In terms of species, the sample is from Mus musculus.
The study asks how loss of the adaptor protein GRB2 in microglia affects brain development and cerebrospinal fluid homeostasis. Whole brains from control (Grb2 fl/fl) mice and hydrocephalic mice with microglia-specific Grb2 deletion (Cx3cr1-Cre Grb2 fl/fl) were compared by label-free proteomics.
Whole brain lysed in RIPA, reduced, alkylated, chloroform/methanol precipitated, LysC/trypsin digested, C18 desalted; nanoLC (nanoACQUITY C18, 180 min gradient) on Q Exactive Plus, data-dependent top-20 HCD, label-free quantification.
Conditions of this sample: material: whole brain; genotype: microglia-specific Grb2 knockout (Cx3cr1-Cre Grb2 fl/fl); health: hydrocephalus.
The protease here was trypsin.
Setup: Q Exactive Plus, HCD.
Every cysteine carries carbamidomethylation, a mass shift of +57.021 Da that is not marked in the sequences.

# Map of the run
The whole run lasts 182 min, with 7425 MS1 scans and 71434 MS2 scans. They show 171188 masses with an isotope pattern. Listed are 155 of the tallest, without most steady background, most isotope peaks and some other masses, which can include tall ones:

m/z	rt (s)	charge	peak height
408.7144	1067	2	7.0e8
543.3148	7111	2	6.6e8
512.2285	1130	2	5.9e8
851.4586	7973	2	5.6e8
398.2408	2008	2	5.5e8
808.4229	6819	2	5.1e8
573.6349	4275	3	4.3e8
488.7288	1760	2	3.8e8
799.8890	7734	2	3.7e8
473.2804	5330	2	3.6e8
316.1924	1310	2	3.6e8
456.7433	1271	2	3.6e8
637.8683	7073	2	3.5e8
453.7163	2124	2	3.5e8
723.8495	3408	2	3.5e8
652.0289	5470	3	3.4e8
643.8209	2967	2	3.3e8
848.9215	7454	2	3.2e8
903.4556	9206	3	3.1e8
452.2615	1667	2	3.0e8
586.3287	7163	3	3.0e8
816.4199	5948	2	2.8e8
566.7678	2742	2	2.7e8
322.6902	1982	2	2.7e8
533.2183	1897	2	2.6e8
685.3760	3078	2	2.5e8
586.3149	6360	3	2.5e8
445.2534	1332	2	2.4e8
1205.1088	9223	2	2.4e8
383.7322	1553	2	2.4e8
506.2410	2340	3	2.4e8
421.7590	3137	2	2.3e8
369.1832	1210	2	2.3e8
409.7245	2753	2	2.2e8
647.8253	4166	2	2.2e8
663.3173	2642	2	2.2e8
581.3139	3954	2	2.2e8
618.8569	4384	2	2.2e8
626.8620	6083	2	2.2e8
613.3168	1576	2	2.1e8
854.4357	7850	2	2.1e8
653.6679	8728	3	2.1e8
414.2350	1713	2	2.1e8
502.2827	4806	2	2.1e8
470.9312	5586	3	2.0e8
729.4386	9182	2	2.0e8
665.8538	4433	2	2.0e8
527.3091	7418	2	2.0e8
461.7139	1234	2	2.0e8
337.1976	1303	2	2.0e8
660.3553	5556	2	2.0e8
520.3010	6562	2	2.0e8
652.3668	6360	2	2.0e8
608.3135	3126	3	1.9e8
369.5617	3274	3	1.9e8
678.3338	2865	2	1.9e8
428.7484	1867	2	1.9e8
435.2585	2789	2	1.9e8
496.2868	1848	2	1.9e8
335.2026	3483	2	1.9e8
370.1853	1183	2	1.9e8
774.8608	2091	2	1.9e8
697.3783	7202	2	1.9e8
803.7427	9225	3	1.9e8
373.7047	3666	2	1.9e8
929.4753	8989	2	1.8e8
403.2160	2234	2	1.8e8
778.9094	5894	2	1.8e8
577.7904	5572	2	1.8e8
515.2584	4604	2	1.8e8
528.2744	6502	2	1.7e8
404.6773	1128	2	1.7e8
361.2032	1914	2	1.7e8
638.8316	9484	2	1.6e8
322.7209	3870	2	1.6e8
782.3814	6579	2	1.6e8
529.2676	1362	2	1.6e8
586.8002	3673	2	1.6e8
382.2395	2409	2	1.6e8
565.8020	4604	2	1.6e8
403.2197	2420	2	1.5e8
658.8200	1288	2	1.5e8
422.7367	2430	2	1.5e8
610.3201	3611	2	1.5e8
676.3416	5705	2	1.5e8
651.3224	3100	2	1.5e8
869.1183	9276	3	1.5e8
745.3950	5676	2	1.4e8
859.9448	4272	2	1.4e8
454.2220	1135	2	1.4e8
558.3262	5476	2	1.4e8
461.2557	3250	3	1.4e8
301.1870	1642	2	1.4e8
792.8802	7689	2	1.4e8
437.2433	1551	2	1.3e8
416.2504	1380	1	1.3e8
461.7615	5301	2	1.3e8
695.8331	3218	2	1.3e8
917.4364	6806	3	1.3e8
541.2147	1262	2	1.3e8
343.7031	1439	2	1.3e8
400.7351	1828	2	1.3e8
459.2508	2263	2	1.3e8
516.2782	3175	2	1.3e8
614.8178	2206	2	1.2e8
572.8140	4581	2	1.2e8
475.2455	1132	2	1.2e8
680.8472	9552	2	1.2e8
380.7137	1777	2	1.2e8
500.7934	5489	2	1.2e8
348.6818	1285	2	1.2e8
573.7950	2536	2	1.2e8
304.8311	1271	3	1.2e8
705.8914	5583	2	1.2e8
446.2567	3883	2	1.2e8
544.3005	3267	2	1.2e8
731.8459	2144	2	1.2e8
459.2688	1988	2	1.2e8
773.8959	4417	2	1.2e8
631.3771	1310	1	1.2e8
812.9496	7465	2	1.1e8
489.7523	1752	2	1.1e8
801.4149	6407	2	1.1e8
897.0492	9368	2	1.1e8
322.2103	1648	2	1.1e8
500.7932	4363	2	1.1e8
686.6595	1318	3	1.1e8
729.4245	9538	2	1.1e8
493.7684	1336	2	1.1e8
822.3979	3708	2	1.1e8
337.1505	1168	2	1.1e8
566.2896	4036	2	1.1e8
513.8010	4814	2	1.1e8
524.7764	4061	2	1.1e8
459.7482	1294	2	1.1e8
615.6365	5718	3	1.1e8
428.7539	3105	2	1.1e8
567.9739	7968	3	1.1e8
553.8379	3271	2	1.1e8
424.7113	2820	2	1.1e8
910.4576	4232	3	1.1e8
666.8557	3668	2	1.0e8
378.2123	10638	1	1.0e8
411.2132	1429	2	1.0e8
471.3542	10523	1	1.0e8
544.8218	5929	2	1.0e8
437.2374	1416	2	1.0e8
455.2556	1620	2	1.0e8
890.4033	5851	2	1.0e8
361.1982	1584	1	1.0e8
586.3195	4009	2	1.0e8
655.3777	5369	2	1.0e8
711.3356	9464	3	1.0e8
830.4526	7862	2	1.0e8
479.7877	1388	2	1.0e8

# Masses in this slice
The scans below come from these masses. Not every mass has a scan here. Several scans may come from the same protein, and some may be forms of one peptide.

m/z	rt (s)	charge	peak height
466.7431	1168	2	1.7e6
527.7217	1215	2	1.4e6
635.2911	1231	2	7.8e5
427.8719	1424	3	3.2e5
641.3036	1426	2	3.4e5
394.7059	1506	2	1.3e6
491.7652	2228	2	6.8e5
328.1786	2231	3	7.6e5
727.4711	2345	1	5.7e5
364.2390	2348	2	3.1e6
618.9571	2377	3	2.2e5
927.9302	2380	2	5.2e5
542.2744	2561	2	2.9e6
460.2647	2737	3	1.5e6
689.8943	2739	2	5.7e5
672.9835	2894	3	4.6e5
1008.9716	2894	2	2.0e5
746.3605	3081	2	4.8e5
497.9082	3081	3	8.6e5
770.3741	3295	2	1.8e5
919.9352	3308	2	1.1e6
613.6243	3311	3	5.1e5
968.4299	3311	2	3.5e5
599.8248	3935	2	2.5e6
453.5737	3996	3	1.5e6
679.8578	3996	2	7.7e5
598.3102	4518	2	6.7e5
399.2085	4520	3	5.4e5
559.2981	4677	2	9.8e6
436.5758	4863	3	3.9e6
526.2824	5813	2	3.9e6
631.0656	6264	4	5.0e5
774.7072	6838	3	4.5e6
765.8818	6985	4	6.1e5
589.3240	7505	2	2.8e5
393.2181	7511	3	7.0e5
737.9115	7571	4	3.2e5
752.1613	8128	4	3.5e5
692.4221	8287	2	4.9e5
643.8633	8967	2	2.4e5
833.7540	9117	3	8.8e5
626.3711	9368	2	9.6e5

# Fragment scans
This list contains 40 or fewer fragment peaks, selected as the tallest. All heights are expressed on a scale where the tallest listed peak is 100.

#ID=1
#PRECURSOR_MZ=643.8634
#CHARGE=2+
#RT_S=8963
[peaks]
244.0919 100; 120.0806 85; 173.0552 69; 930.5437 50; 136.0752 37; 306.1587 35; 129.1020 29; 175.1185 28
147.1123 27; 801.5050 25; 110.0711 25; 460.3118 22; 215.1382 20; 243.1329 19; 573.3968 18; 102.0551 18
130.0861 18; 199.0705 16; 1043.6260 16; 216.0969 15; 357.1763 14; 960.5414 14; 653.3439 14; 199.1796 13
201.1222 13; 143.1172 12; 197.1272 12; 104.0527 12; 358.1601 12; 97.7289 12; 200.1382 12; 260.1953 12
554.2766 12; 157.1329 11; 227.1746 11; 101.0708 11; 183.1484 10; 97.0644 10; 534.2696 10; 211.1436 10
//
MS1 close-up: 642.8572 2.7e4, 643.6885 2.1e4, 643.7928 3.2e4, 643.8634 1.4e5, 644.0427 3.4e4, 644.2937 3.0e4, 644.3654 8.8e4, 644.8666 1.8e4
Candidate sequences:
#1 DGAIEDIITVLK [secure]
Protein: Formin-like 2 (Fmnl2, A2AQW2)
Labelled peaks: [(102.0551, "imm E"), (129.1020, "y1-H2O"), (130.0861, "y1-NH3"), (147.1123, "y1"), (173.0552, "b2"), (197.1272, "internal-IT-H2O"), (199.1796, "internal-II-CO"), (201.1222, "internal-TV"), (215.1382, "internal-IT"), (216.0969, "a3"), (227.1746, "internal-II"), (243.1329, "internal-IE"), (244.0919, "b3"), (260.1953, "y2"), (357.1763, "b4"), (358.1601, "internal-IED"), (460.3118, "y4"), (573.3968, "y5"), (801.5050, "y7"), (930.5437, "y8"), (1043.6260, "y9")]

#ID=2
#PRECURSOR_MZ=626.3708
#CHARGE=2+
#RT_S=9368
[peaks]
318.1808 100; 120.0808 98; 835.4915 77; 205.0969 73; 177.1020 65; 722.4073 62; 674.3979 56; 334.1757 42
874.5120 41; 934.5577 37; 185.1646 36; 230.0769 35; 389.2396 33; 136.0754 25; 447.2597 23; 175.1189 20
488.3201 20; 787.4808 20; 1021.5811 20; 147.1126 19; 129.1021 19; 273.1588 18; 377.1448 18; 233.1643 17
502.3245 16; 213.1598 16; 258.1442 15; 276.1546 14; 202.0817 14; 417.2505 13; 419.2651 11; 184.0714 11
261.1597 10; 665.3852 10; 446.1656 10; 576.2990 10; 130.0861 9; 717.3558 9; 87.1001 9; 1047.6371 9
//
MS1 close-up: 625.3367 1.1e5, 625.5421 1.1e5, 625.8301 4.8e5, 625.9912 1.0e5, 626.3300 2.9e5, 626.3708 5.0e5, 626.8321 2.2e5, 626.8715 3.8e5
Candidate sequences:
#1 GFLVIGYLLEK [secure]
Protein: Neurobeachin (Nbea, Q9EPN1)
Labelled peaks: [(120.0808, "imm F"), (129.1021, "y1-H2O"), (130.0861, "y1-NH3"), (136.0754, "imm Y"), (147.1126, "y1"), (177.1020, "a2"), (185.1646, "internal-LV-CO"), (205.0969, "b2"), (213.1598, "internal-LV"), (233.1643, "internal-FL-CO"), (258.1442, "y2-H2O"), (261.1597, "internal-FL"), (276.1546, "y2"), (318.1808, "b3"), (334.1757, "internal-IGY"), (389.2396, "y3"), (417.2505, "b4"), (447.2597, "internal-IGYL"), (502.3245, "y4"), (665.3852, "y5"), (722.4073, "y6"), (835.4915, "y7"), (934.5577, "y8"), (1047.6371, "y9")]
Likely also present: NDFSIWSILR, 2+, precursor 625.83. Ions: y1 175.1189, b2 230.0769, b3 377.1448, y4 488.3201, y5 674.3979, y6 787.4808, y7 874.5120, y8 1021.5811

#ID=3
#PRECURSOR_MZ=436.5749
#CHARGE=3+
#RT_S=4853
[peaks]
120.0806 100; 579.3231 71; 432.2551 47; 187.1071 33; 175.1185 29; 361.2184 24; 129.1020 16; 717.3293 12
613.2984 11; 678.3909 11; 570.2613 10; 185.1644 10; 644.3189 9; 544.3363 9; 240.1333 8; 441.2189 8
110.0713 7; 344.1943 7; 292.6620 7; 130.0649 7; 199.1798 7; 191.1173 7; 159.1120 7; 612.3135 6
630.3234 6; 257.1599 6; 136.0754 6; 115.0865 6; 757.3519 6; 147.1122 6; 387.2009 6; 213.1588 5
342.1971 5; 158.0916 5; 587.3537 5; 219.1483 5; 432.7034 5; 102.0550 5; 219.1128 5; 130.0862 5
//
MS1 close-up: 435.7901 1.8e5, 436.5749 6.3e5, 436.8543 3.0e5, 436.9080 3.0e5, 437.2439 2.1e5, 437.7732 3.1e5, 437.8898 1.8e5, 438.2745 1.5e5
Candidate sequences:
#1 QKEPFVFASVR [secure]
Protein: Neurochondrin (Ncdn, Q9Z0E0)
Labelled peaks: [(102.0550, "imm E"), (120.0806, "b2-H2O++"), (158.0916, "y1-NH3"), (159.1120, "internal-SV-CO"), (175.1185, "y1"), (187.1071, "internal-SV"), (191.1173, "internal-FA-CO"), (219.1128, "internal-FA"), (240.1333, "b2-NH3"), (257.1599, "b2"), (344.1943, "y3-NH3"), (361.2184, "y3"), (432.2551, "y4"), (579.3231, "y5"), (612.3135, "b5-H2O"), (613.2984, "b5-NH3"), (630.3234, "b5"), (678.3909, "y6")]

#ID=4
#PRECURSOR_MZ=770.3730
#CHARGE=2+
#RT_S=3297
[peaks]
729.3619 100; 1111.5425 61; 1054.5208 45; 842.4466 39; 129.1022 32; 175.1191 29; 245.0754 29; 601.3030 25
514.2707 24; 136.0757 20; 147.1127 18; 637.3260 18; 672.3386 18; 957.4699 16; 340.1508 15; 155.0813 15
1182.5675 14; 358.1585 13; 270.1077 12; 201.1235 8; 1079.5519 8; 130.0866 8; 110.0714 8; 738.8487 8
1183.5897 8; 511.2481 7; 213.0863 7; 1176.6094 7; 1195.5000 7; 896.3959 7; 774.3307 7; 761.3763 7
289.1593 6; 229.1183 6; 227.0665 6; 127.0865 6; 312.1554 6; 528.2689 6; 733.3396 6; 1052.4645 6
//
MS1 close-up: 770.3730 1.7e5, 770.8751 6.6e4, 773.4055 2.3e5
Candidate sequences:
#1 EDLAGPDIGASPQGGR [secure]
Protein: Ras-specific guanine nucleotide-releasing factor RalGPS2 (Ralgps2, Q9ERD6)
Labelled peaks: [(127.0865, "internal-GP-CO"), (155.0813, "internal-GP"), (175.1191, "y1"), (201.1235, "internal-DL-CO"), (213.0863, "internal-PD"), (227.0665, "b2-H2O"), (229.1183, "internal-DL"), (245.0754, "b2"), (270.1077, "internal-GPD"), (289.1593, "y3"), (340.1508, "b3-H2O"), (358.1585, "b3"), (514.2707, "y5"), (601.3030, "y6"), (672.3386, "y7"), (729.3619, "y8"), (842.4466, "y9"), (957.4699, "y10"), (1054.5208, "y11"), (1111.5425, "y12")]

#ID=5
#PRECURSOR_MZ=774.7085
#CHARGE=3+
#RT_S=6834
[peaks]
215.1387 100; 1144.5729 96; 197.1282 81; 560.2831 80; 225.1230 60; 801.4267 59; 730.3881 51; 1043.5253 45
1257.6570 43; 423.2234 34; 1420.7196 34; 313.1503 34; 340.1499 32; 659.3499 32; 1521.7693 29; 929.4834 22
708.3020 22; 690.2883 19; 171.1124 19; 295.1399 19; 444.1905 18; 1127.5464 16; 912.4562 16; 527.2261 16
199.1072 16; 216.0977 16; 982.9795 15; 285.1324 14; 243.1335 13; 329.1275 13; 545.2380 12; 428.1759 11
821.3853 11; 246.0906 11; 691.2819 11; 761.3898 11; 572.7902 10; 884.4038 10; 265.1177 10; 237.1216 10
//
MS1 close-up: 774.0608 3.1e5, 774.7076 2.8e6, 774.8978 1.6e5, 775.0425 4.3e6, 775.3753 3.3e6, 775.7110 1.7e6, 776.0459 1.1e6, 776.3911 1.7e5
Candidate sequences:
#1 ELDPTNMTYITNQAAVHFEK [secure]
Protein: Stress-induced-phosphoprotein 1 (Stip1, Q60864)
Labelled peaks: [(171.1124, "internal-AV"), (199.1072, "internal-PT"), (215.1387, "a2"), (216.0977, "internal-TN"), (225.1230, "b2-H2O"), (237.1216, "internal-TY-CO"), (243.1335, "b2"), (246.0906, "internal-NM"), (265.1177, "internal-TY"), (285.1324, "internal-HF"), (295.1399, "internal-PTN-H2O"), (313.1503, "internal-PTN"), (340.1499, "b3-H2O"), (423.2234, "y3"), (428.1759, "internal-DPTN"), (444.1905, "internal-PTNM"), (545.2380, "internal-PTNMT"), (560.2831, "y4"), (572.7902, "y10++"), (659.3499, "y5"), (708.3020, "internal-PTNMTY"), (730.3881, "y6"), (761.3898, "y13++"), (801.4267, "y7"), (912.4562, "y8-NH3"), (929.4834, "y8"), (982.9795, "y17++"), (1043.5253, "y9"), (1127.5464, "y10-NH3"), (1144.5729, "y10"), (1257.6570, "y11"), (1420.7196, "y12"), (1521.7693, "y13")]

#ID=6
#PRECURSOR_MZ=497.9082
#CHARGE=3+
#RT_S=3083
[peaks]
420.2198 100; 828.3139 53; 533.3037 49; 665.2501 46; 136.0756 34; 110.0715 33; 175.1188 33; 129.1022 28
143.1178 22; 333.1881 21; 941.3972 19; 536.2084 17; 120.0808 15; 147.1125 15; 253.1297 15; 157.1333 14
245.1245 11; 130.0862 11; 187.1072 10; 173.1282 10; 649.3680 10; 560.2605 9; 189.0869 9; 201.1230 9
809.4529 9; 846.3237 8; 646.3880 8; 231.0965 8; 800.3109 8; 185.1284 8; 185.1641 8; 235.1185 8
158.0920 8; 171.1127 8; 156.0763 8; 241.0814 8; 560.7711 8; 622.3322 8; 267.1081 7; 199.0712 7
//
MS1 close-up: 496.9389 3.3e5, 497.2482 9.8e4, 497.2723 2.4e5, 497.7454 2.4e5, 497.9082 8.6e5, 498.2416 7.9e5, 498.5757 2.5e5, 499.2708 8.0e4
Candidate sequences:
#1 EESAHEYLLSASR [secure]
Protein: Tyrosine-protein phosphatase non-receptor type 5 (Ptpn5, P54830)
Labelled peaks: [(110.0715, "imm H"), (136.0756, "imm Y"), (158.0920, "y1-NH3"), (173.1282, "internal-LS-CO"), (175.1188, "y1"), (201.1230, "internal-LS"), (231.0965, "a2"), (241.0814, "b2-H2O"), (245.1245, "y2-NH3"), (267.1081, "internal-HE"), (333.1881, "y3"), (420.2198, "y4"), (533.3037, "y5"), (536.2084, "b5-H2O"), (646.3880, "y6"), (665.2501, "b6-H2O"), (809.4529, "y7"), (828.3139, "b7-H2O"), (846.3237, "b7"), (941.3972, "b8-H2O")]

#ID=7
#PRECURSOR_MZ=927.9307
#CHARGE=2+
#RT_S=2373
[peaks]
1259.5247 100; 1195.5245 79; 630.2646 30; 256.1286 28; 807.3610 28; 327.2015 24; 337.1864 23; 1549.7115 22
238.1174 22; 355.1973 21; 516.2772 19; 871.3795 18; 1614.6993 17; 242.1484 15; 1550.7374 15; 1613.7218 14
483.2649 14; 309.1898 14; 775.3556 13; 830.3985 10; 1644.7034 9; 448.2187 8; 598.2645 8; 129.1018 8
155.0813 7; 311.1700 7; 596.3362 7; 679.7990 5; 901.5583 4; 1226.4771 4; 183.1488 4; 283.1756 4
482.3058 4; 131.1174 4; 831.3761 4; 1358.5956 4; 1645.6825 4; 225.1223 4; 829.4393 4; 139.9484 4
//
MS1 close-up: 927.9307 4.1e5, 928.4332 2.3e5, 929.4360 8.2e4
Candidate sequences:
#1 IQPGTVPGCNNSM[Oxidation]PGGPR [probable]
Protein: Phospholipid phosphatase-related protein type 4 (Plppr4, Q7TME0)
Labelled peaks: [(225.1223, "b2-NH3"), (238.1174, "internal-PGT-H2O"), (242.1484, "b2"), (256.1286, "internal-PGT"), (355.1973, "internal-PGTV"), (483.2649, "y5"), (596.3362, "b6"), (598.2645, "y12-CH4SO++"), (630.2646, "y12++"), (679.7990, "y13++"), (775.3556, "y16-CH4SO++"), (807.3610, "y16++"), (831.3761, "y8"), (871.3795, "y17++"), (1195.5245, "y12-CH4SO"), (1259.5247, "y12"), (1358.5956, "y13"), (1549.7115, "y16-CH4SO"), (1613.7218, "y16")]

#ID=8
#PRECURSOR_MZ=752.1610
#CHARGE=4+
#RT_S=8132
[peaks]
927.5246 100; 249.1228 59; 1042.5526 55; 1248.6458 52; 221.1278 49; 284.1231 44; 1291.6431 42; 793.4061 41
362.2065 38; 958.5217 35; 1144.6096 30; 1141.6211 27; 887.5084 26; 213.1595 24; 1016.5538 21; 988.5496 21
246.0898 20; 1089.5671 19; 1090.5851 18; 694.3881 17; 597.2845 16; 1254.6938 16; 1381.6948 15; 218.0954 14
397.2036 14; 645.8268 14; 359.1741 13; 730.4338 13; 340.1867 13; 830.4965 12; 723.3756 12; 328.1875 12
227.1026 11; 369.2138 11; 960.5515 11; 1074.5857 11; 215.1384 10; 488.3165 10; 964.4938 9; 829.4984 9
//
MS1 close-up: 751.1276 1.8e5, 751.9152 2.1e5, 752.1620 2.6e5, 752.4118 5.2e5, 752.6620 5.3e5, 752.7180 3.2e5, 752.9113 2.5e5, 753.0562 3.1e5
Candidate sequences:
#1 GPELSLASVHVPLESIKPSSALPVTAYDK [uncertain]
Protein: ADP-ribosylation factor-binding protein GGA3 (Gga3, Q8BMI3), if the peptide is right
Labelled peaks: [(284.1231, "b3"), (340.1867, "internal-PEL"), (369.2138, "a4"), (397.2036, "b4"), (597.2845, "y5"), (793.4061, "y7"), (958.5217, "y18++"), (1090.5851, "b11"), (1248.6458, "y12")]

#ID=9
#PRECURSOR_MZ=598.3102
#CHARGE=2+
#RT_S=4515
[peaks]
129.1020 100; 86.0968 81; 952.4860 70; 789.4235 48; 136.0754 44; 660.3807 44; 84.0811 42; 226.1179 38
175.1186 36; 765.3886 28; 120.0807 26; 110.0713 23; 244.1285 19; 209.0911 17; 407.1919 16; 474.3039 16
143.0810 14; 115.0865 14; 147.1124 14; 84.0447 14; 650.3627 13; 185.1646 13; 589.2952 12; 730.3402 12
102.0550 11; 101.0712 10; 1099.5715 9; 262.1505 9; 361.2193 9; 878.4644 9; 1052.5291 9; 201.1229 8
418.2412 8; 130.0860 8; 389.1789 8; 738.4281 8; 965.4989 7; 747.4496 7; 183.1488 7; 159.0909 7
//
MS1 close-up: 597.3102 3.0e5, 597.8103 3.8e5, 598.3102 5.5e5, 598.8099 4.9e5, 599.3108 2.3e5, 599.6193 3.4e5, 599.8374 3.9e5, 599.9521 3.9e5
Candidate sequences:
#1 DKYEWLVSR [secure]
Protein: Rho GTPase-activating protein 35 (Arhgap35, Q91YM2)
Labelled peaks: [(84.0447, "imm E-H2O"), (84.0811, "imm K-NH3"), (86.0968, "imm L/I"), (102.0550, "imm E"), (136.0754, "imm Y"), (159.0909, "imm W"), (175.1186, "y1"), (226.1179, "b2-H2O"), (244.1285, "b2"), (262.1505, "y2"), (361.2193, "y3"), (389.1789, "b3-H2O"), (407.1919, "b3"), (474.3039, "y4"), (660.3807, "y5"), (789.4235, "y6"), (952.4860, "y7")]

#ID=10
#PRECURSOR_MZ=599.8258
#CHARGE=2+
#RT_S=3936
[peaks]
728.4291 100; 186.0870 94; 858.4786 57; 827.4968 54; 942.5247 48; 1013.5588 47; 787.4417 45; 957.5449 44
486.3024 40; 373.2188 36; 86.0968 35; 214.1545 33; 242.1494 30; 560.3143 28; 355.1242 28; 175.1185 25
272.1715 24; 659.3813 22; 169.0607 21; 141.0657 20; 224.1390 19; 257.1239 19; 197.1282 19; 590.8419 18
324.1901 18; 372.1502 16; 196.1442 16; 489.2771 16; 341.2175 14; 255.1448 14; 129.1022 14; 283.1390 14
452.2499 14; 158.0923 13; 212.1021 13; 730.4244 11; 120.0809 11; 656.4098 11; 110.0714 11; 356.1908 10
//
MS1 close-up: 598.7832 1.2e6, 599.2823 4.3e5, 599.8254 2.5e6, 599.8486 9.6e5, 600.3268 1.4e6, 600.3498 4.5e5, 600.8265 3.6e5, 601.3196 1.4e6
Candidate sequences:
#1 ANADVEIITPR [secure]
Protein: Phospholipid phosphatase-related protein type 4 (Plppr4, Q7TME0)
Labelled peaks: [(86.0968, "imm L/I"), (158.0923, "a2"), (169.0607, "b2-NH3"), (175.1185, "y1"), (186.0870, "b2"), (255.1448, "y2-NH3"), (257.1239, "b3"), (272.1715, "y2"), (355.1242, "b4-NH3"), (356.1908, "y3-NH3"), (372.1502, "b4"), (373.2188, "y3"), (486.3024, "y4"), (728.4291, "y6"), (827.4968, "y7"), (942.5247, "y8"), (1013.5588, "y9")]

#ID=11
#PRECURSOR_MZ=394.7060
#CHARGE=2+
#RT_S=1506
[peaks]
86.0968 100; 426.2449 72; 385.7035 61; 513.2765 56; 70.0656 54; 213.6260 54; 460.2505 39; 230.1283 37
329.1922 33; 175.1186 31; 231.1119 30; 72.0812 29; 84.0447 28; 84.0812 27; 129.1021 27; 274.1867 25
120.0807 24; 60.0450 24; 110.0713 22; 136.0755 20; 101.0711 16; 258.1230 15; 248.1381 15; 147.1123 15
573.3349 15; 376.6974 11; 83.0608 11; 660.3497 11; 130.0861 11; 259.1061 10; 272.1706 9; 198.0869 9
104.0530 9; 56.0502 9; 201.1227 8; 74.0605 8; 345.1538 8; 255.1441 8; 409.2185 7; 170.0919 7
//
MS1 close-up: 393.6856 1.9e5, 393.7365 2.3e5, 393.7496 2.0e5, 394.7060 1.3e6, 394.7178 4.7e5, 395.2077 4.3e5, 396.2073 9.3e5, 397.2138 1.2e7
Candidate sequences:
#1 QFSPGPR [secure]
Protein: Neurobeachin (Nbea, Q9EPN1)
Labelled peaks: [(60.0450, "imm S"), (70.0656, "imm P"), (84.0447, "imm Q-NH3"), (101.0711, "a1"), (120.0807, "imm F"), (175.1186, "y1"), (213.6260, "y4++"), (248.1381, "a2"), (255.1441, "y2-NH3"), (258.1230, "b2-H2O"), (259.1061, "b2-NH3"), (272.1706, "y2"), (329.1922, "y3"), (345.1538, "b3-H2O"), (385.7035, "parent-H2O++"), (409.2185, "y4-NH3"), (426.2449, "y4"), (513.2765, "y5"), (660.3497, "y6")]

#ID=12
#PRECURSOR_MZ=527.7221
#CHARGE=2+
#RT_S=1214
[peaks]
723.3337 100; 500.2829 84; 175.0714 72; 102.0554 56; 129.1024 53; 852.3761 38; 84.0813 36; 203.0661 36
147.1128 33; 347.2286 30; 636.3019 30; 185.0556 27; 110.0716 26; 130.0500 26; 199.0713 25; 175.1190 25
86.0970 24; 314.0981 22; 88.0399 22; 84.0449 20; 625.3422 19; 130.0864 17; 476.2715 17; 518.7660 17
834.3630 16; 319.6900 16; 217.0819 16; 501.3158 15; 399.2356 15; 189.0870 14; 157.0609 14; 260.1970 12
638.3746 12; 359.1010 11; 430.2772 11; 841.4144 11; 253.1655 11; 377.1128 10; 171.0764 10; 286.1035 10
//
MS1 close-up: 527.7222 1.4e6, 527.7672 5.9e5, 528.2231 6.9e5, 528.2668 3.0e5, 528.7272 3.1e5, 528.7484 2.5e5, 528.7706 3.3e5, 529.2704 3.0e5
Candidate sequences:
#1 DSESCESLK [secure]
Protein: Phospholipid phosphatase-related protein type 4 (Plppr4, Q7TME0)
Labelled peaks: [(84.0449, "imm E-H2O"), (84.0813, "imm K-NH3"), (86.0970, "imm L/I"), (88.0399, "a1"), (102.0554, "imm E"), (129.1024, "y1-H2O"), (130.0864, "y1-NH3"), (147.1128, "y1"), (175.0714, "a2"), (185.0556, "b2-H2O"), (189.0870, "internal-SE-CO"), (199.0713, "internal-SE-H2O"), (203.0661, "b2"), (217.0819, "internal-SE"), (260.1970, "y2"), (314.0981, "b3-H2O"), (347.2286, "y3"), (359.1010, "internal-ESC-H2O"), (377.1128, "internal-ESC"), (476.2715, "y4"), (636.3019, "y5"), (723.3337, "y6"), (834.3630, "y7-H2O"), (852.3761, "y7")]

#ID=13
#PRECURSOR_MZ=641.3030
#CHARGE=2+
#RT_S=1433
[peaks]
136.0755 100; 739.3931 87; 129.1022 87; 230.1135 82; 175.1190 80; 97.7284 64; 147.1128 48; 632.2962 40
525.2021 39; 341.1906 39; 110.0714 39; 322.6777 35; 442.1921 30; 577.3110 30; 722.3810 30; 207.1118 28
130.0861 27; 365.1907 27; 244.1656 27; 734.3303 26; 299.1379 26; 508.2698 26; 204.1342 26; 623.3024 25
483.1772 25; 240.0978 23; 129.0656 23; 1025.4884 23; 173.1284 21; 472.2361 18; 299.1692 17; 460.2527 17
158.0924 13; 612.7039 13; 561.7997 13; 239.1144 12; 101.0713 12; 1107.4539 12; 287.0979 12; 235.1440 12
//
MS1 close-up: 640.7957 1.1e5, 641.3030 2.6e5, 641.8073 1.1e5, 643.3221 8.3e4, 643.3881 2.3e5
Candidate sequences:
#1 QQGGGDPGLMHGK [secure]
Protein: Retinol dehydrogenase 14 (Rdh14, Q9ERI6)
Labelled peaks: [(101.0713, "a1"), (110.0714, "imm H"), (129.1022, "y1-H2O"), (130.0861, "y1-NH3"), (147.1128, "y1"), (204.1342, "y2"), (239.1144, "b2-H2O"), (240.0978, "b2-NH3"), (287.0979, "internal-GGGD"), (341.1906, "y3"), (472.2361, "y4"), (525.2021, "b6-H2O"), (632.2962, "parent-H2O++"), (739.3931, "y7"), (1025.4884, "y11")]

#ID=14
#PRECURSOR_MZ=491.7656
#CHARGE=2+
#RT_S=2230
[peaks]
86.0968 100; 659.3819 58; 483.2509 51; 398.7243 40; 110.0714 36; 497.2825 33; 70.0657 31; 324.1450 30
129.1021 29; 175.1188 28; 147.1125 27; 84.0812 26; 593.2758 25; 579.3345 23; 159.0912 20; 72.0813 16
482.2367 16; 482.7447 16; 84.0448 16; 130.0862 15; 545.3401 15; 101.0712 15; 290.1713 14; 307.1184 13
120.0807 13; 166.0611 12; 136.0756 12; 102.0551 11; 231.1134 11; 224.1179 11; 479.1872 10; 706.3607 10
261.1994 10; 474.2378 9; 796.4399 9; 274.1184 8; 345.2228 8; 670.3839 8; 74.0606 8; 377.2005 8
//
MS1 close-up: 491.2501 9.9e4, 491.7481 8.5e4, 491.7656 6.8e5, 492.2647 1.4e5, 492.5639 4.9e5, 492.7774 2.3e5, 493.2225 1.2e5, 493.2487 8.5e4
Candidate sequences:
#1 WHNTVGLR [secure]
Protein: Neurobeachin (Nbea, Q9EPN1)
Labelled peaks: [(72.0813, "imm V"), (74.0606, "imm T"), (86.0968, "imm L/I"), (110.0714, "imm H"), (159.0912, "imm W"), (175.1188, "y1"), (324.1450, "b2"), (345.2228, "y3"), (398.7243, "y7++"), (483.2509, "parent-NH3++"), (545.3401, "y5"), (659.3819, "y6"), (796.4399, "y7")]

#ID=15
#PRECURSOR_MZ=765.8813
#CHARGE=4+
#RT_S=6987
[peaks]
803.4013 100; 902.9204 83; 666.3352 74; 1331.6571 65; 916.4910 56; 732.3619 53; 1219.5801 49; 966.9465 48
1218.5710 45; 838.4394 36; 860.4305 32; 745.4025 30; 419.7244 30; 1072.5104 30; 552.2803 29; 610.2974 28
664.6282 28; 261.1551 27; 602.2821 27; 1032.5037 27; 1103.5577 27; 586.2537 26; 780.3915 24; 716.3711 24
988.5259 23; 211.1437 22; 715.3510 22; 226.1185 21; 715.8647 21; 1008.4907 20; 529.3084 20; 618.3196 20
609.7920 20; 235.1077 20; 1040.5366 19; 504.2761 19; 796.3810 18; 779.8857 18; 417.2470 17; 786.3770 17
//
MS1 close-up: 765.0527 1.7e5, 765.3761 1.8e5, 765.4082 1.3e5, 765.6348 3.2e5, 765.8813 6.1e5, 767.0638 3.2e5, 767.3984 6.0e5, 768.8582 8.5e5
Candidate sequences:
#1 GAPGYSLDQAHHLPIEMDPLIANNSGVNK as its M+2 isotope [favoured]
#2 GAPGYSLDQ[Deamidated]AHHLPIEMDPLIANNSGVNK as its M+1 isotope [outside chance]
Protein: Neurobeachin (Nbea, Q9EPN1)
Labelled peaks (best match): [(226.1185, "b3"), (261.1551, "y2"), (417.2470, "y4"), (504.2761, "y5"), (586.2537, "internal-PIEMD"), (618.3196, "y6"), (732.3619, "y7"), (786.3770, "y8-NH3"), (803.4013, "y8"), (916.4910, "y9"), (966.9465, "b18++")]

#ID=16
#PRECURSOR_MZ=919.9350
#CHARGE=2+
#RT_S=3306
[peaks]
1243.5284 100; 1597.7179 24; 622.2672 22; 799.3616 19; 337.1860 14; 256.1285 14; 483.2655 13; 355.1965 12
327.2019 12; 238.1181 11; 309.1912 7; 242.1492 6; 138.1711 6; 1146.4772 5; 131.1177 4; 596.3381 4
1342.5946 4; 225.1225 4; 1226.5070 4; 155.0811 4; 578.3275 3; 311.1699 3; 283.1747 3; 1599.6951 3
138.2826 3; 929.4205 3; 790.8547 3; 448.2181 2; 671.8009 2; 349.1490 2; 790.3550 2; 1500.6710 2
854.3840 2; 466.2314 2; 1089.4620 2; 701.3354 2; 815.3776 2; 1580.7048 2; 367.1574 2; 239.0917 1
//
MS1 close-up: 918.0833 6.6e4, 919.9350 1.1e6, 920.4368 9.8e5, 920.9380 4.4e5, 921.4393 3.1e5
Relative to scan 7, the neutral mass is about 15.99 Da lighter. Recurring here: scan 7's b2, b6 and y5. Shifted by that mass, divided by the ion's charge: scan 7's y8 to 815.3776, y12 to 1243.5284, y12++ to 622.2672, y13 to 1342.5946, y13++ to 671.8009.
Candidate sequences:
#1 IQPGTVPGCNNSMPGGPR [secure]
Protein: Phospholipid phosphatase-related protein type 4 (Plppr4, Q7TME0)
Labelled peaks: [(155.0811, "internal-PG"), (225.1225, "b2-NH3"), (238.1181, "internal-PGT-H2O"), (242.1492, "b2"), (256.1285, "internal-PGT"), (355.1965, "internal-PGTV"), (483.2655, "y5"), (578.3275, "b6-H2O"), (596.3381, "b6"), (622.2672, "y12++"), (671.8009, "y13++"), (701.3354, "y7"), (790.3550, "y16-H2O++"), (790.8547, "y16-NH3++"), (799.3616, "y16++"), (815.3776, "y8"), (854.3840, "y17-H2O++"), (929.4205, "y9"), (1089.4620, "y10"), (1146.4772, "y11"), (1226.5070, "y12-NH3"), (1243.5284, "y12"), (1342.5946, "y13"), (1500.6710, "y15"), (1597.7179, "y16")]

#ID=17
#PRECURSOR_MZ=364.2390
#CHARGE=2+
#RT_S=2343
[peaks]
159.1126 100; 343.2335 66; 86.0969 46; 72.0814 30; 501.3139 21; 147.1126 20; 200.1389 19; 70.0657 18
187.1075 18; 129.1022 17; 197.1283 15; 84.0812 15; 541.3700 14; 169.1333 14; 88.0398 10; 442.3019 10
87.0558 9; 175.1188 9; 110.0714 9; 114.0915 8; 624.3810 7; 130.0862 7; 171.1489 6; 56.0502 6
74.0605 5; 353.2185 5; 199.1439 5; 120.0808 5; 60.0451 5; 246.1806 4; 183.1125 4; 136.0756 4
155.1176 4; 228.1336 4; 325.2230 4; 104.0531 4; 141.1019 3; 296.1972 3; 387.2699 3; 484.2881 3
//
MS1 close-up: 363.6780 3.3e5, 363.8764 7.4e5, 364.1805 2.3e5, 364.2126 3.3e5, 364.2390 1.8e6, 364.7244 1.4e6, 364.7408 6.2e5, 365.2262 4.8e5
Candidate sequences:
#1 SVVVPVK [secure]
Protein: Neurobeachin (Nbea, Q9EPN1)
Labelled peaks: [(60.0451, "a1"), (70.0657, "imm P"), (72.0814, "imm V"), (84.0812, "imm K-NH3"), (129.1022, "y1-H2O"), (130.0862, "y1-NH3"), (147.1126, "y1"), (159.1126, "a2"), (169.1333, "internal-VP-CO"), (171.1489, "internal-VV-CO"), (187.1075, "b2"), (197.1283, "internal-VP"), (199.1439, "internal-VV"), (246.1806, "y2"), (296.1972, "internal-VVP"), (325.2230, "y3-H2O"), (343.2335, "y3"), (442.3019, "y4"), (541.3700, "y5")]

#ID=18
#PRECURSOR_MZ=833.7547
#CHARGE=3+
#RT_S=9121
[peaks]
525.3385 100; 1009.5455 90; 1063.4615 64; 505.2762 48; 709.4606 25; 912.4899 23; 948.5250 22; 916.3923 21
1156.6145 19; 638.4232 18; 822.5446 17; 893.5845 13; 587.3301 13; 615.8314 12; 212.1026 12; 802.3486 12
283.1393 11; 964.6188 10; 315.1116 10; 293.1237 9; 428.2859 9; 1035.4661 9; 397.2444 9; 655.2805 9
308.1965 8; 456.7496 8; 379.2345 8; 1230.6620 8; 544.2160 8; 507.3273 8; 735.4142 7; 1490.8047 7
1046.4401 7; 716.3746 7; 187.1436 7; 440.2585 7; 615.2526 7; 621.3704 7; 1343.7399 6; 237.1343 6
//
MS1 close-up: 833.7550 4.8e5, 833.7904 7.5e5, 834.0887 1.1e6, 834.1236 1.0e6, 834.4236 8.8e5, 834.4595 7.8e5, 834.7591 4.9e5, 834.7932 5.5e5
Candidate sequences:
#1 HGPDTFFNFPGCSAAAIALPPIAK [probable]
Protein: Neurobeachin (Nbea, Q9EPN1)
Labelled peaks: [(308.1965, "internal-LPP"), (315.1116, "internal-PGC"), (379.2345, "internal-ALPP"), (428.2859, "y4"), (525.3385, "y5"), (544.2160, "internal-PGCSAA"), (638.4232, "y6"), (655.2805, "b6"), (709.4606, "y7"), (802.3486, "b7"), (822.5446, "y8"), (893.5845, "y9"), (916.3923, "b8"), (964.6188, "y10"), (1035.4661, "a9"), (1046.4401, "b9-NH3"), (1063.4615, "b9")]
Likely also present: VHLTGINVNPNALFPPVEFPAPR, 3+, precursor 833.79. Ions: b2 237.1343, y4 440.2585, y5 587.3301, b6 621.3704, y6 716.3746, b7 735.4142, y8 912.4899, b9 948.5250, y9 1009.5455, y10 1156.6145, b12 1230.6620, b13 1343.7399, b14 1490.8047

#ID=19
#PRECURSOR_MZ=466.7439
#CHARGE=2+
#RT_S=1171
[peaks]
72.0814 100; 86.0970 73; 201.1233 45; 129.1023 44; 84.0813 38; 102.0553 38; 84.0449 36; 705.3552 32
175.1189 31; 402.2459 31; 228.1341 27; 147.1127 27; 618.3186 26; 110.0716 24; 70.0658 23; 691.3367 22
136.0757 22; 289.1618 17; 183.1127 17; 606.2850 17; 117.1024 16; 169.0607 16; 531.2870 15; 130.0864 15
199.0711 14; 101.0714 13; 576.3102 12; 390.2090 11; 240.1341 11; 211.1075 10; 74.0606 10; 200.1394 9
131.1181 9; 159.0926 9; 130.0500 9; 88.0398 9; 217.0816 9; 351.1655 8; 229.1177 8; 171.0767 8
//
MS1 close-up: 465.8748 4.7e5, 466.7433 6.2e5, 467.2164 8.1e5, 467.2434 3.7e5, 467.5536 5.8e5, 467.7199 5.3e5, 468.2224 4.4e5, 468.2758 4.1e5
Candidate sequences:
#1 VQVTDTNR [secure]
Protein: Exocyst complex component (Exoc6, A0A5F8MP92)
Labelled peaks: [(72.0814, "imm V"), (74.0606, "imm T"), (84.0449, "imm Q-NH3"), (88.0398, "imm D"), (101.0714, "imm Q"), (175.1189, "y1"), (200.1394, "a2"), (211.1075, "b2-NH3"), (228.1341, "b2"), (289.1618, "y2"), (390.2090, "y3"), (606.2850, "y5"), (705.3552, "y6")]

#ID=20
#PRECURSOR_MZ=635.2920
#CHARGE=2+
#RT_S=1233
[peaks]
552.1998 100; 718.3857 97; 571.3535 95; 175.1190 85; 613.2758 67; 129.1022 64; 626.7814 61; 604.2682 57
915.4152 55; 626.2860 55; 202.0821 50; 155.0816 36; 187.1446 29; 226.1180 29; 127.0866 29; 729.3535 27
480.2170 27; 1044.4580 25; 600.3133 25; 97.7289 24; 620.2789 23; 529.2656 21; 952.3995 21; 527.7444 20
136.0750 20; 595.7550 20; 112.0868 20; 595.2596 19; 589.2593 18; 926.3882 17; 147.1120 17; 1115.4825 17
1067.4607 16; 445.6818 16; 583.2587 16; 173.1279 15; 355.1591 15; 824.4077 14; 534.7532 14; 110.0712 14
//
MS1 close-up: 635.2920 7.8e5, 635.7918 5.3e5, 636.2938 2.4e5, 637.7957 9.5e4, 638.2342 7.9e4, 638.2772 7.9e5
Candidate sequences:
#1 GPAEGEEAGPAER [secure]
Protein: Protein phosphatase 1 regulatory subunit 12C (Ppp1r12c, Q3UMT1)
Labelled peaks: [(112.0868, "imm R-NH3"), (127.0866, "a2"), (155.0816, "b2"), (175.1190, "y1"), (226.1180, "b3"), (355.1591, "b4"), (529.2656, "y5"), (600.3133, "y6"), (626.2860, "parent-H2O++"), (626.7814, "parent-NH3++"), (729.3535, "y7"), (915.4152, "y9"), (1044.4580, "y10"), (1115.4825, "y11")]

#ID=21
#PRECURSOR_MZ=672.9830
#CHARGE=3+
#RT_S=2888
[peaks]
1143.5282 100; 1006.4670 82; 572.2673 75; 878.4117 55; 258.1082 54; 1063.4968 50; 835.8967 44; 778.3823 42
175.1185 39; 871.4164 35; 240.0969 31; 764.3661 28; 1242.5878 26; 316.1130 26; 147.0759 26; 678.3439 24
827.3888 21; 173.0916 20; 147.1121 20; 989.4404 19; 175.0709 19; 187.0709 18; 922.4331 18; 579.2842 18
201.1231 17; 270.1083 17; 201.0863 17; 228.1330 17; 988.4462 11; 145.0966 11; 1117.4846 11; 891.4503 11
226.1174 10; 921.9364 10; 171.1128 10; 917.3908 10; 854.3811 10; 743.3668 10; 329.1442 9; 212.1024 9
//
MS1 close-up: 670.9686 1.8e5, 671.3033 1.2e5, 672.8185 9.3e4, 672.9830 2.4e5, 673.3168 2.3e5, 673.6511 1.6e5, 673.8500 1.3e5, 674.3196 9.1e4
Candidate sequences:
#1 SSTADAELVHQNGQEFQR [secure]
Protein: E3 ubiquitin-protein ligase Praja-2 (Pja2, Q80U04)
Labelled peaks: [(145.0966, "internal-TA-CO"), (147.0759, "a2"), (173.0916, "internal-TA"), (175.0709, "b2"), (175.1185, "y1"), (187.0709, "internal-AD"), (201.0863, "internal-AE"), (258.1082, "b3-H2O"), (316.1130, "internal-DAE"), (329.1442, "b4-H2O"), (572.2673, "y9++"), (579.2842, "y4"), (678.3439, "y11++"), (764.3661, "y6"), (778.3823, "y13++"), (827.3888, "y14-NH3++"), (835.8967, "y14++"), (871.4164, "y15++"), (878.4117, "y7"), (921.9364, "y16++"), (922.4331, "y16++ iso1"), (989.4404, "y8-NH3"), (1006.4670, "y8"), (1143.5282, "y9"), (1242.5878, "y10")]

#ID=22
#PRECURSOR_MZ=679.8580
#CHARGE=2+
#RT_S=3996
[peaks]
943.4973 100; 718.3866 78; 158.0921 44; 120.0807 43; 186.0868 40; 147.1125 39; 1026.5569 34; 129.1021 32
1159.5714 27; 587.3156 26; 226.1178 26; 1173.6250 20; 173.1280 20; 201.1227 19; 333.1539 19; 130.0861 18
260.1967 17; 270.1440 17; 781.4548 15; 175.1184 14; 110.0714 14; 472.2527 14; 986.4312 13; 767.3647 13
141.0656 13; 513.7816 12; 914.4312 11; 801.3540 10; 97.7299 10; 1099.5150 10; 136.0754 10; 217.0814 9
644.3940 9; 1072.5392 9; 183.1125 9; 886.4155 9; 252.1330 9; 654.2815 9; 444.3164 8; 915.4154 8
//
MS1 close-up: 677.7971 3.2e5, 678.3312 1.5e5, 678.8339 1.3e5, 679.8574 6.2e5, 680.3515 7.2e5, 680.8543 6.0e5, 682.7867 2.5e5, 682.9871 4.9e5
Candidate sequences:
#1 NAFGSTHAEALLK [secure]
Protein: Neurobeachin (Nbea, Q9EPN1)
Labelled peaks: [(110.0714, "imm H"), (120.0807, "imm F"), (129.1021, "y1-H2O"), (130.0861, "y1-NH3"), (147.1125, "y1"), (158.0921, "a2"), (186.0868, "b2"), (260.1967, "y2"), (333.1539, "b3"), (444.3164, "y4"), (513.7816, "y10++"), (587.3156, "y11++"), (644.3940, "y6"), (781.4548, "y7"), (986.4312, "b10"), (1026.5569, "y10"), (1099.5150, "b11"), (1173.6250, "y11")]
Likely also present: VTSEPQPGFLER, 2+, precursor 680.35. Ions: y1 175.1184, b2 201.1227, y6 718.3866, y8 943.4973, y9 1072.5392, y10 1159.5714

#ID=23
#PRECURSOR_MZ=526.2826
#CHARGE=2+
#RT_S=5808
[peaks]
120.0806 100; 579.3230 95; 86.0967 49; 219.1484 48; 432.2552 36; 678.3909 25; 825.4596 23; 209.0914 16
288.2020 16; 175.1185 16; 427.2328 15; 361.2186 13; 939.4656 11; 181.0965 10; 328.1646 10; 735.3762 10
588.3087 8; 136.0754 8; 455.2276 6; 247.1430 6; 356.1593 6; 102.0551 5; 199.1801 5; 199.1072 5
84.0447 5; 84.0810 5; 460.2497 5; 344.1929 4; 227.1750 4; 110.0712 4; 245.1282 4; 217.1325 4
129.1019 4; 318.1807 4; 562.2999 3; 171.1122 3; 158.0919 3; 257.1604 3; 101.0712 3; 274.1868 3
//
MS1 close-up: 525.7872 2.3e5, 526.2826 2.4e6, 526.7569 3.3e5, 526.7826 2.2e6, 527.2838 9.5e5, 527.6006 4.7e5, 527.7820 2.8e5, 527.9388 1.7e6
Relative to scan 3, the neutral mass is about 256.15 Da lighter. The peaks in common include scan 3's y1, y3, y4, y5 and y6.
Candidate sequences:
#1 EPFVFASVR [secure]
Protein: Neurochondrin (Ncdn, Q9Z0E0)
Labelled peaks: [(84.0447, "imm E-H2O"), (102.0551, "a1"), (120.0806, "imm F"), (158.0919, "y1-NH3"), (175.1185, "y1"), (199.1072, "a2"), (209.0914, "b2-H2O"), (217.1325, "internal-PF-CO"), (219.1484, "internal-FV-CO"), (245.1282, "internal-PF"), (247.1430, "internal-FV"), (257.1604, "y2-NH3"), (274.1868, "y2"), (318.1807, "internal-VFA"), (344.1929, "y3-NH3"), (356.1593, "b3-H2O"), (361.2186, "y3"), (432.2552, "y4"), (455.2276, "b4-H2O"), (562.2999, "y5-NH3"), (579.3230, "y5"), (678.3909, "y6"), (825.4596, "y7")]

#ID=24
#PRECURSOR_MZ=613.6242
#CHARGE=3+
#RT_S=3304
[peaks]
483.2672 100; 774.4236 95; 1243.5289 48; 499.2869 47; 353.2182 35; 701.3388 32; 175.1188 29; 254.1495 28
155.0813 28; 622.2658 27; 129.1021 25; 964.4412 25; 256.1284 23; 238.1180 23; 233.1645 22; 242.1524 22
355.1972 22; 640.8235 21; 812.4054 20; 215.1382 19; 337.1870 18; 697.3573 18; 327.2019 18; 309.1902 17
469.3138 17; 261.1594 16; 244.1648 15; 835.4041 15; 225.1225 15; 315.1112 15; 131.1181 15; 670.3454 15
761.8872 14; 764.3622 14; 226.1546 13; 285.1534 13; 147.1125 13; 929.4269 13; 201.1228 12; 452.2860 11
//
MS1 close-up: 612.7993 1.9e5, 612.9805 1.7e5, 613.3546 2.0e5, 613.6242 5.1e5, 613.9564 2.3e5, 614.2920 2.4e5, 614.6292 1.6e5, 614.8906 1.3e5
The same neutral mass as scan 16, at another charge and at about the same time. The peaks in common include that scan's b2, y5, y7, y9, y12 and y12++.
Candidate sequences:
#1 IQPGTVPGCNNSMPGGPR [probable]
Protein: Phospholipid phosphatase-related protein type 4 (Plppr4, Q7TME0)
Labelled peaks: [(175.1188, "y1"), (225.1225, "b2-NH3"), (238.1180, "internal-PGT-H2O"), (242.1524, "b2"), (254.1495, "internal-VPG"), (256.1284, "internal-PGT"), (315.1112, "internal-PGC"), (355.1972, "internal-PGTV"), (483.2672, "y5"), (622.2658, "y12++"), (701.3388, "y7"), (929.4269, "y9"), (1243.5289, "y12")]

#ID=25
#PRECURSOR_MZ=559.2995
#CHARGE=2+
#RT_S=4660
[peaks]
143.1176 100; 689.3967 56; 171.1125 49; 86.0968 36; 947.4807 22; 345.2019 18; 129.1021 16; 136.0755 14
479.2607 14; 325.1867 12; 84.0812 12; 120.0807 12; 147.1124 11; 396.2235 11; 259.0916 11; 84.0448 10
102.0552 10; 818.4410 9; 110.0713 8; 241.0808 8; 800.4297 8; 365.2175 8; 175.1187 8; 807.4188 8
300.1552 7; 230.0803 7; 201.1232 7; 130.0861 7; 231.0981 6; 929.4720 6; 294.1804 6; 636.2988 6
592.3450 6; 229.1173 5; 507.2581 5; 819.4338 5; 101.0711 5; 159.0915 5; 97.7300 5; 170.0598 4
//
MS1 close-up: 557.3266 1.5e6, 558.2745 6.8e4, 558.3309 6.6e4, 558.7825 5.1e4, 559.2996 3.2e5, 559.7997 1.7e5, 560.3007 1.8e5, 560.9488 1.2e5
Candidate sequences:
#1 AVEEPLNAFK [secure]
Protein: Leukocyte surface antigen CD47 (Cd47, A0A2R8W6P0)
Labelled peaks: [(84.0448, "imm E-H2O"), (84.0812, "imm K-NH3"), (86.0968, "imm L/I"), (102.0552, "imm E"), (120.0807, "imm F"), (129.1021, "y1-H2O"), (130.0861, "y1-NH3"), (143.1176, "a2"), (147.1124, "y1"), (171.1125, "b2"), (201.1232, "internal-VE-CO"), (229.1173, "internal-VE"), (231.0981, "internal-EE-CO"), (241.0808, "internal-EE-H2O"), (259.0916, "internal-EE"), (294.1804, "y2"), (300.1552, "b3"), (325.1867, "internal-PLN"), (345.2019, "y6++"), (365.2175, "y3"), (396.2235, "internal-PLNA"), (479.2607, "y4"), (592.3450, "y5"), (689.3967, "y6"), (800.4297, "y7-H2O"), (818.4410, "y7"), (929.4720, "y8-H2O"), (947.4807, "y8")]

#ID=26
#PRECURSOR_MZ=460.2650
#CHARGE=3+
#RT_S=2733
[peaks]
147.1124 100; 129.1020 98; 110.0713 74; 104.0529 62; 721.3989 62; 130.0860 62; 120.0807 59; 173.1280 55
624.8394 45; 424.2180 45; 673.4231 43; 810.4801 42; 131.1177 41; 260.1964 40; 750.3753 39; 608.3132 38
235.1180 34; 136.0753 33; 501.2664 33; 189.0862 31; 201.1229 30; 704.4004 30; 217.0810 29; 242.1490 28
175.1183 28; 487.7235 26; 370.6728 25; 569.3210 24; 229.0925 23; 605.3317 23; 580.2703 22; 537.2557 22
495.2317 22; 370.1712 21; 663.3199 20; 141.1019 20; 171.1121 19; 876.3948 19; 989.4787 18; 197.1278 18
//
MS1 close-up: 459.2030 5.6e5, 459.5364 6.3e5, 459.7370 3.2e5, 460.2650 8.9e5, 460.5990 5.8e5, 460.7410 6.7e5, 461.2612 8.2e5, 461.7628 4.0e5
Candidate sequences:
#1 LQNNVHGSVGIIK [probable]
Protein: Neurobeachin (Nbea, Q9EPN1)
Labelled peaks: [(110.0713, "imm H"), (129.1020, "y1-H2O"), (130.0860, "y1-NH3"), (147.1124, "y1"), (242.1490, "b2"), (260.1964, "y2"), (569.3210, "y11++"), (624.8394, "y12-NH3++"), (673.4231, "y7"), (810.4801, "y8"), (989.4787, "b10-NH3")]

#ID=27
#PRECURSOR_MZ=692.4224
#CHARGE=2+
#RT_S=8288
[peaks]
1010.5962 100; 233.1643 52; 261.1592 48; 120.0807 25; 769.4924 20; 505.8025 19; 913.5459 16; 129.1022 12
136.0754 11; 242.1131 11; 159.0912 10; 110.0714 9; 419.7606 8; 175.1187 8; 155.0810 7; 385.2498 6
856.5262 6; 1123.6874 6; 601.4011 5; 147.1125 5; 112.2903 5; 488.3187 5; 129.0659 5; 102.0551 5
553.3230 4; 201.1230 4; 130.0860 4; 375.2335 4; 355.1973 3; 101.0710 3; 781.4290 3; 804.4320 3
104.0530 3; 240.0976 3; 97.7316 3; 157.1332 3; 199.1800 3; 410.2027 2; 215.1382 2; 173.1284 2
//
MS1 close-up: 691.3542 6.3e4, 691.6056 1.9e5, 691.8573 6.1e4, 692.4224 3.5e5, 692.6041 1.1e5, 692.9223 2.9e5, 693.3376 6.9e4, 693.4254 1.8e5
Candidate sequences:
#1 FIIPGSPAIISIR [secure]
Protein: Protocadherin alpha-4 (Pcdha4, O88689) (or a close relative)
Labelled peaks: [(120.0807, "imm F"), (155.0810, "internal-PG"), (173.1284, "internal-IS-CO"), (175.1187, "y1"), (201.1230, "internal-IS"), (233.1643, "a2"), (242.1131, "internal-PGS"), (261.1592, "b2"), (355.1973, "internal-IPGS"), (375.2335, "y3"), (385.2498, "y7++"), (410.2027, "internal-PGSPA"), (419.7606, "y8-H2O++"), (488.3187, "y4"), (505.8025, "y10++"), (601.4011, "y5"), (769.4924, "y7"), (856.5262, "y8"), (913.5459, "y9"), (1010.5962, "y10"), (1123.6874, "y11")]

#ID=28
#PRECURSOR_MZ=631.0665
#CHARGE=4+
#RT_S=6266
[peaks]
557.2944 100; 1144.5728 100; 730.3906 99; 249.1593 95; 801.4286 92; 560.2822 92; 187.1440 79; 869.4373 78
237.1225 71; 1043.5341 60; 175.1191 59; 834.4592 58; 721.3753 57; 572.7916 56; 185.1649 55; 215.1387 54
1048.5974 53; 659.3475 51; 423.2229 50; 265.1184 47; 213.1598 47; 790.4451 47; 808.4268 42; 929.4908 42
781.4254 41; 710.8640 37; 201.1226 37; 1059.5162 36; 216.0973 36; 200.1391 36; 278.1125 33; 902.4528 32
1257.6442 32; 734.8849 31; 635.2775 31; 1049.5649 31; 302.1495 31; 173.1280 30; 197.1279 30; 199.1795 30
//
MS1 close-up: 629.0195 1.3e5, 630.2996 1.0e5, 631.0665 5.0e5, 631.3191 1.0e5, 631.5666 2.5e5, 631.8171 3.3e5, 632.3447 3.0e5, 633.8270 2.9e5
Against scan 5, the neutral mass is about 199.13 Da heavier. Shared peaks include scan 5's y5, y6, y7, y8, y9, y10, y10++ and y11.
Candidate sequences:
#1 AKELDPTNMTYITNQAAVHFEK [secure]
Protein: Stress-induced-phosphoprotein 1 (Stip1, Q60864)
Labelled peaks: [(187.1440, "internal-IT-CO"), (197.1279, "internal-IT-H2O"), (200.1391, "b2"), (215.1387, "internal-IT"), (216.0973, "internal-TN"), (237.1225, "internal-TY-CO"), (265.1184, "internal-TY"), (423.2229, "y3"), (557.2944, "b5"), (560.2822, "y4"), (572.7916, "y10++"), (659.3475, "y5"), (710.8640, "y12++"), (730.3906, "y6"), (801.4286, "y7"), (869.4373, "b8"), (929.4908, "y8"), (1043.5341, "y9"), (1144.5728, "y10"), (1257.6442, "y11")]

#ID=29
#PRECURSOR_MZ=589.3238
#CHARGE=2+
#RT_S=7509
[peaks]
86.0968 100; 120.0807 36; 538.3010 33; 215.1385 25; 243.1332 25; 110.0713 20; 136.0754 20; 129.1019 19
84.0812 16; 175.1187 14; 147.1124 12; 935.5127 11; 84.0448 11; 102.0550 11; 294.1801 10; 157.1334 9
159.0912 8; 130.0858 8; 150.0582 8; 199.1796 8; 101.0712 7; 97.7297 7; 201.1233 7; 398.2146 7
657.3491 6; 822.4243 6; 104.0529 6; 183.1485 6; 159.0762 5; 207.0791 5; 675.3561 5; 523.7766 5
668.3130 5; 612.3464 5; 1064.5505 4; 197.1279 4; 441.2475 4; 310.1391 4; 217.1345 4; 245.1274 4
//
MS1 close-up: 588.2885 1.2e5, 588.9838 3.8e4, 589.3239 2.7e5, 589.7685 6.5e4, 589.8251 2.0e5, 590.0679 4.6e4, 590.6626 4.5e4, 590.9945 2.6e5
Candidate sequences:
#1 LELFHPFFK [secure]
Protein: Rho GTPase-activating protein 35 (Arhgap35, Q91YM2)
Labelled peaks: [(84.0448, "imm E-H2O"), (84.0812, "imm K-NH3"), (86.0968, "imm L/I"), (102.0550, "imm E"), (110.0713, "imm H"), (120.0807, "imm F"), (129.1019, "y1-H2O"), (130.0858, "y1-NH3"), (147.1124, "y1"), (215.1385, "a2"), (217.1345, "internal-PF-CO"), (243.1332, "b2"), (245.1274, "internal-PF"), (294.1801, "y2"), (398.2146, "internal-LFH"), (441.2475, "y3"), (523.7766, "y8-H2O++"), (538.3010, "y4"), (675.3561, "y5"), (822.4243, "y6"), (935.5127, "y7"), (1064.5505, "y8")]

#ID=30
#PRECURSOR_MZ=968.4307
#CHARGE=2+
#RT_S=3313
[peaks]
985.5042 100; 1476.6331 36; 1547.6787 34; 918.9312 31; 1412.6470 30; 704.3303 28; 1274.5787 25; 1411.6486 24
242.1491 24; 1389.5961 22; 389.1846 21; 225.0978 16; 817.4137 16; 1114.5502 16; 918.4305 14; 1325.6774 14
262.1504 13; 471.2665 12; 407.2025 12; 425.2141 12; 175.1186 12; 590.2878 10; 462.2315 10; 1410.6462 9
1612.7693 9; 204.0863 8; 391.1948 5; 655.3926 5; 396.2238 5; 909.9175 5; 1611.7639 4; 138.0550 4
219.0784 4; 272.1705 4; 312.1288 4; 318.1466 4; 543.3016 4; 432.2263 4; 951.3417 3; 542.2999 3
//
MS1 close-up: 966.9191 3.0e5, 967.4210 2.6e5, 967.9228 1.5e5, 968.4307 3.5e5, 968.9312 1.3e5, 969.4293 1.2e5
Candidate sequences:
#1 AGIM[Oxidation]ASDCEPALNQAESR [secure]
Protein: Neurochondrin (Ncdn, Q9Z0E0)
Labelled peaks: [(175.1186, "y1"), (219.0784, "internal-M[Oxidation]A"), (242.1491, "b3"), (262.1504, "y2"), (318.1466, "internal-GIM[Oxidation]"), (389.1846, "b4"), (391.1948, "y3"), (396.2238, "b5-CH4SO"), (462.2315, "y4"), (590.2878, "y5"), (704.3303, "y6"), (817.4137, "y7"), (985.5042, "y9"), (1114.5502, "y10"), (1274.5787, "y11"), (1389.5961, "y12"), (1476.6331, "y13"), (1547.6787, "y14")]

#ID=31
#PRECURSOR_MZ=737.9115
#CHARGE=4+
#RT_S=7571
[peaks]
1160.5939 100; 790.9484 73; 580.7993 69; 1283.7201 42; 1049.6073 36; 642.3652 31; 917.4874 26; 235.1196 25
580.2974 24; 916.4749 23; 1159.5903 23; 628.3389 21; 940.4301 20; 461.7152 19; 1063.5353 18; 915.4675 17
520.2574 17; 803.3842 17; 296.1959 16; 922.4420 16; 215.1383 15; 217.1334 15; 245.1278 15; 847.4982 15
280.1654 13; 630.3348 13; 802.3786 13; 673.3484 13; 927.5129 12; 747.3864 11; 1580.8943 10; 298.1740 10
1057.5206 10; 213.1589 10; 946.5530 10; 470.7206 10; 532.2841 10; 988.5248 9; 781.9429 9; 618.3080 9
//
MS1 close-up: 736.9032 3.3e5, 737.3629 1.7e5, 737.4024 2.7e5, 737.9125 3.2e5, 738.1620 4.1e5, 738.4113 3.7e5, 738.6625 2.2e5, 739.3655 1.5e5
Candidate sequences:
#1 QEINSPTSTVVVIPSIPHPSLNHGLLAK [uncertain]
Protein: Neurobeachin (Nbea, Q9EPN1), if the peptide is right
Labelled peaks: [(280.1654, "internal-IPS-H2O"), (298.1740, "internal-IPS"), (532.2841, "internal-PSIPH"), (642.3652, "y12++"), (781.9429, "y15-H2O++"), (790.9484, "y15++"), (847.4982, "y16++"), (940.4301, "b9-H2O"), (946.5530, "y18++"), (1049.6073, "y10"), (1057.5206, "b10"), (1283.7201, "y12"), (1580.8943, "y15")]

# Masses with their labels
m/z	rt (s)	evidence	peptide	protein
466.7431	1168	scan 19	VQVTDTNR	Exoc6
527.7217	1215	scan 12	DSESCESLK	Plppr4
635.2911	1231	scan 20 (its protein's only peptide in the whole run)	GPAEGEEAGPAER	Ppp1r12c (rests on one peptide)
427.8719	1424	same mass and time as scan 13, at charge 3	QQGGGDPGLMHGK	Rdh14
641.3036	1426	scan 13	QQGGGDPGLMHGK	Rdh14
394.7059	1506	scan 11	QFSPGPR	Nbea
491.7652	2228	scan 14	WHNTVGLR	Nbea
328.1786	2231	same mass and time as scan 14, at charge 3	WHNTVGLR	Nbea
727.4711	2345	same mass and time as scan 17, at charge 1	SVVVPVK	Nbea
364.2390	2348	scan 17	SVVVPVK	Nbea
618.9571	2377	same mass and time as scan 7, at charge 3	IQPGTVPGCNNSM[Oxidation]PGGPR	Plppr4
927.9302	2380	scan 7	IQPGTVPGCNNSM[Oxidation]PGGPR	Plppr4
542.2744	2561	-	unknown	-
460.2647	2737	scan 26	LQNNVHGSVGIIK	Nbea
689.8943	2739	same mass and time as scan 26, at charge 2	LQNNVHGSVGIIK	Nbea
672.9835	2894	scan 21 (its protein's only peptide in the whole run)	SSTADAELVHQNGQEFQR	Pja2 (rests on one peptide)
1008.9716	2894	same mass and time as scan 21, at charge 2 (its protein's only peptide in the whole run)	SSTADAELVHQNGQEFQR	Pja2 (rests on one peptide)
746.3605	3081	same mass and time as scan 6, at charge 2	EESAHEYLLSASR	Ptpn5
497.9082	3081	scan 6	EESAHEYLLSASR	Ptpn5
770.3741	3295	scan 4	EDLAGPDIGASPQGGR	Ralgps2
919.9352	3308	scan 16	IQPGTVPGCNNSMPGGPR	Plppr4
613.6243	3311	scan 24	IQPGTVPGCNNSMPGGPR	Plppr4
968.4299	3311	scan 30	AGIM[Oxidation]ASDCEPALNQAESR	Ncdn
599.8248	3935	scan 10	ANADVEIITPR	Plppr4
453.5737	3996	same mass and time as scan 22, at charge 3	NAFGSTHAEALLK	Nbea
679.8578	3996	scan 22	NAFGSTHAEALLK	Nbea
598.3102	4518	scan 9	DKYEWLVSR	Arhgap35
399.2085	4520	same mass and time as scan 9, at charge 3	DKYEWLVSR	Arhgap35
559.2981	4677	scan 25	AVEEPLNAFK	Cd47
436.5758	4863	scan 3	QKEPFVFASVR	Ncdn
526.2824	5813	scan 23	EPFVFASVR	Ncdn
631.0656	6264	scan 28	AKELDPTNMTYITNQAAVHFEK	Stip1
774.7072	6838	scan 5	ELDPTNMTYITNQAAVHFEK	Stip1
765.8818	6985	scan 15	GAPGYSLDQAHHLPIEMDPLIANNSGVNK as its M+2 isotope (uncertain)	Nbea
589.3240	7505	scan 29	LELFHPFFK	Arhgap35
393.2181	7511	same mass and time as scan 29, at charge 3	LELFHPFFK	Arhgap35
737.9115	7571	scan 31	QEINSPTSTVVVIPSIPHPSLNHGLLAK (uncertain)	Nbea, if the peptide is right
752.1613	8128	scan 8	GPELSLASVHVPLESIKPSSALPVTAYDK (uncertain)	Gga3, if the peptide is right
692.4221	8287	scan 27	FIIPGSPAIISIR	Pcdha4 (or a close relative)
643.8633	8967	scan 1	DGAIEDIITVLK	Fmnl2
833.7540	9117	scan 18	HGPDTFFNFPGCSAAAIALPPIAK	Nbea
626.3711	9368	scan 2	GFLVIGYLLEK	Nbea

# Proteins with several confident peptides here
- Scans 2, 11, 14, 15, 17, 18, 22 and 26: 8 peptides of Neurobeachin (Nbea, Q9EPN1). These scans cover residues 217-240, 540-550, 1097-1109, 1309-1315, 1780-1786, 2074-2086 and 2619-2655 of its 2936 residues. Scan 31 may belong here too.
- Scans 3, 23 and 30: 3 peptides of Neurochondrin (Ncdn, Q9Z0E0). These scans cover residues 15-32 and 387-397 of its 729 residues.
- Scans 5 and 28: 2 peptides of Stress-induced-phosphoprotein 1 (Stip1, Q60864). These scans cover residues 251-272 of its 543 residues.
- Scans 7, 10, 12, 16 and 24: 3 peptides of Phospholipid phosphatase-related protein type 4 (Plppr4, Q7TME0). These scans cover residues 393-403, 506-523 and 672-680 of its 766 residues.
- Scans 9 and 29: 2 peptides of Rho GTPase-activating protein 35 (Arhgap35, Q91YM2). These scans cover residues 275-283 and 931-939 of its 1499 residues.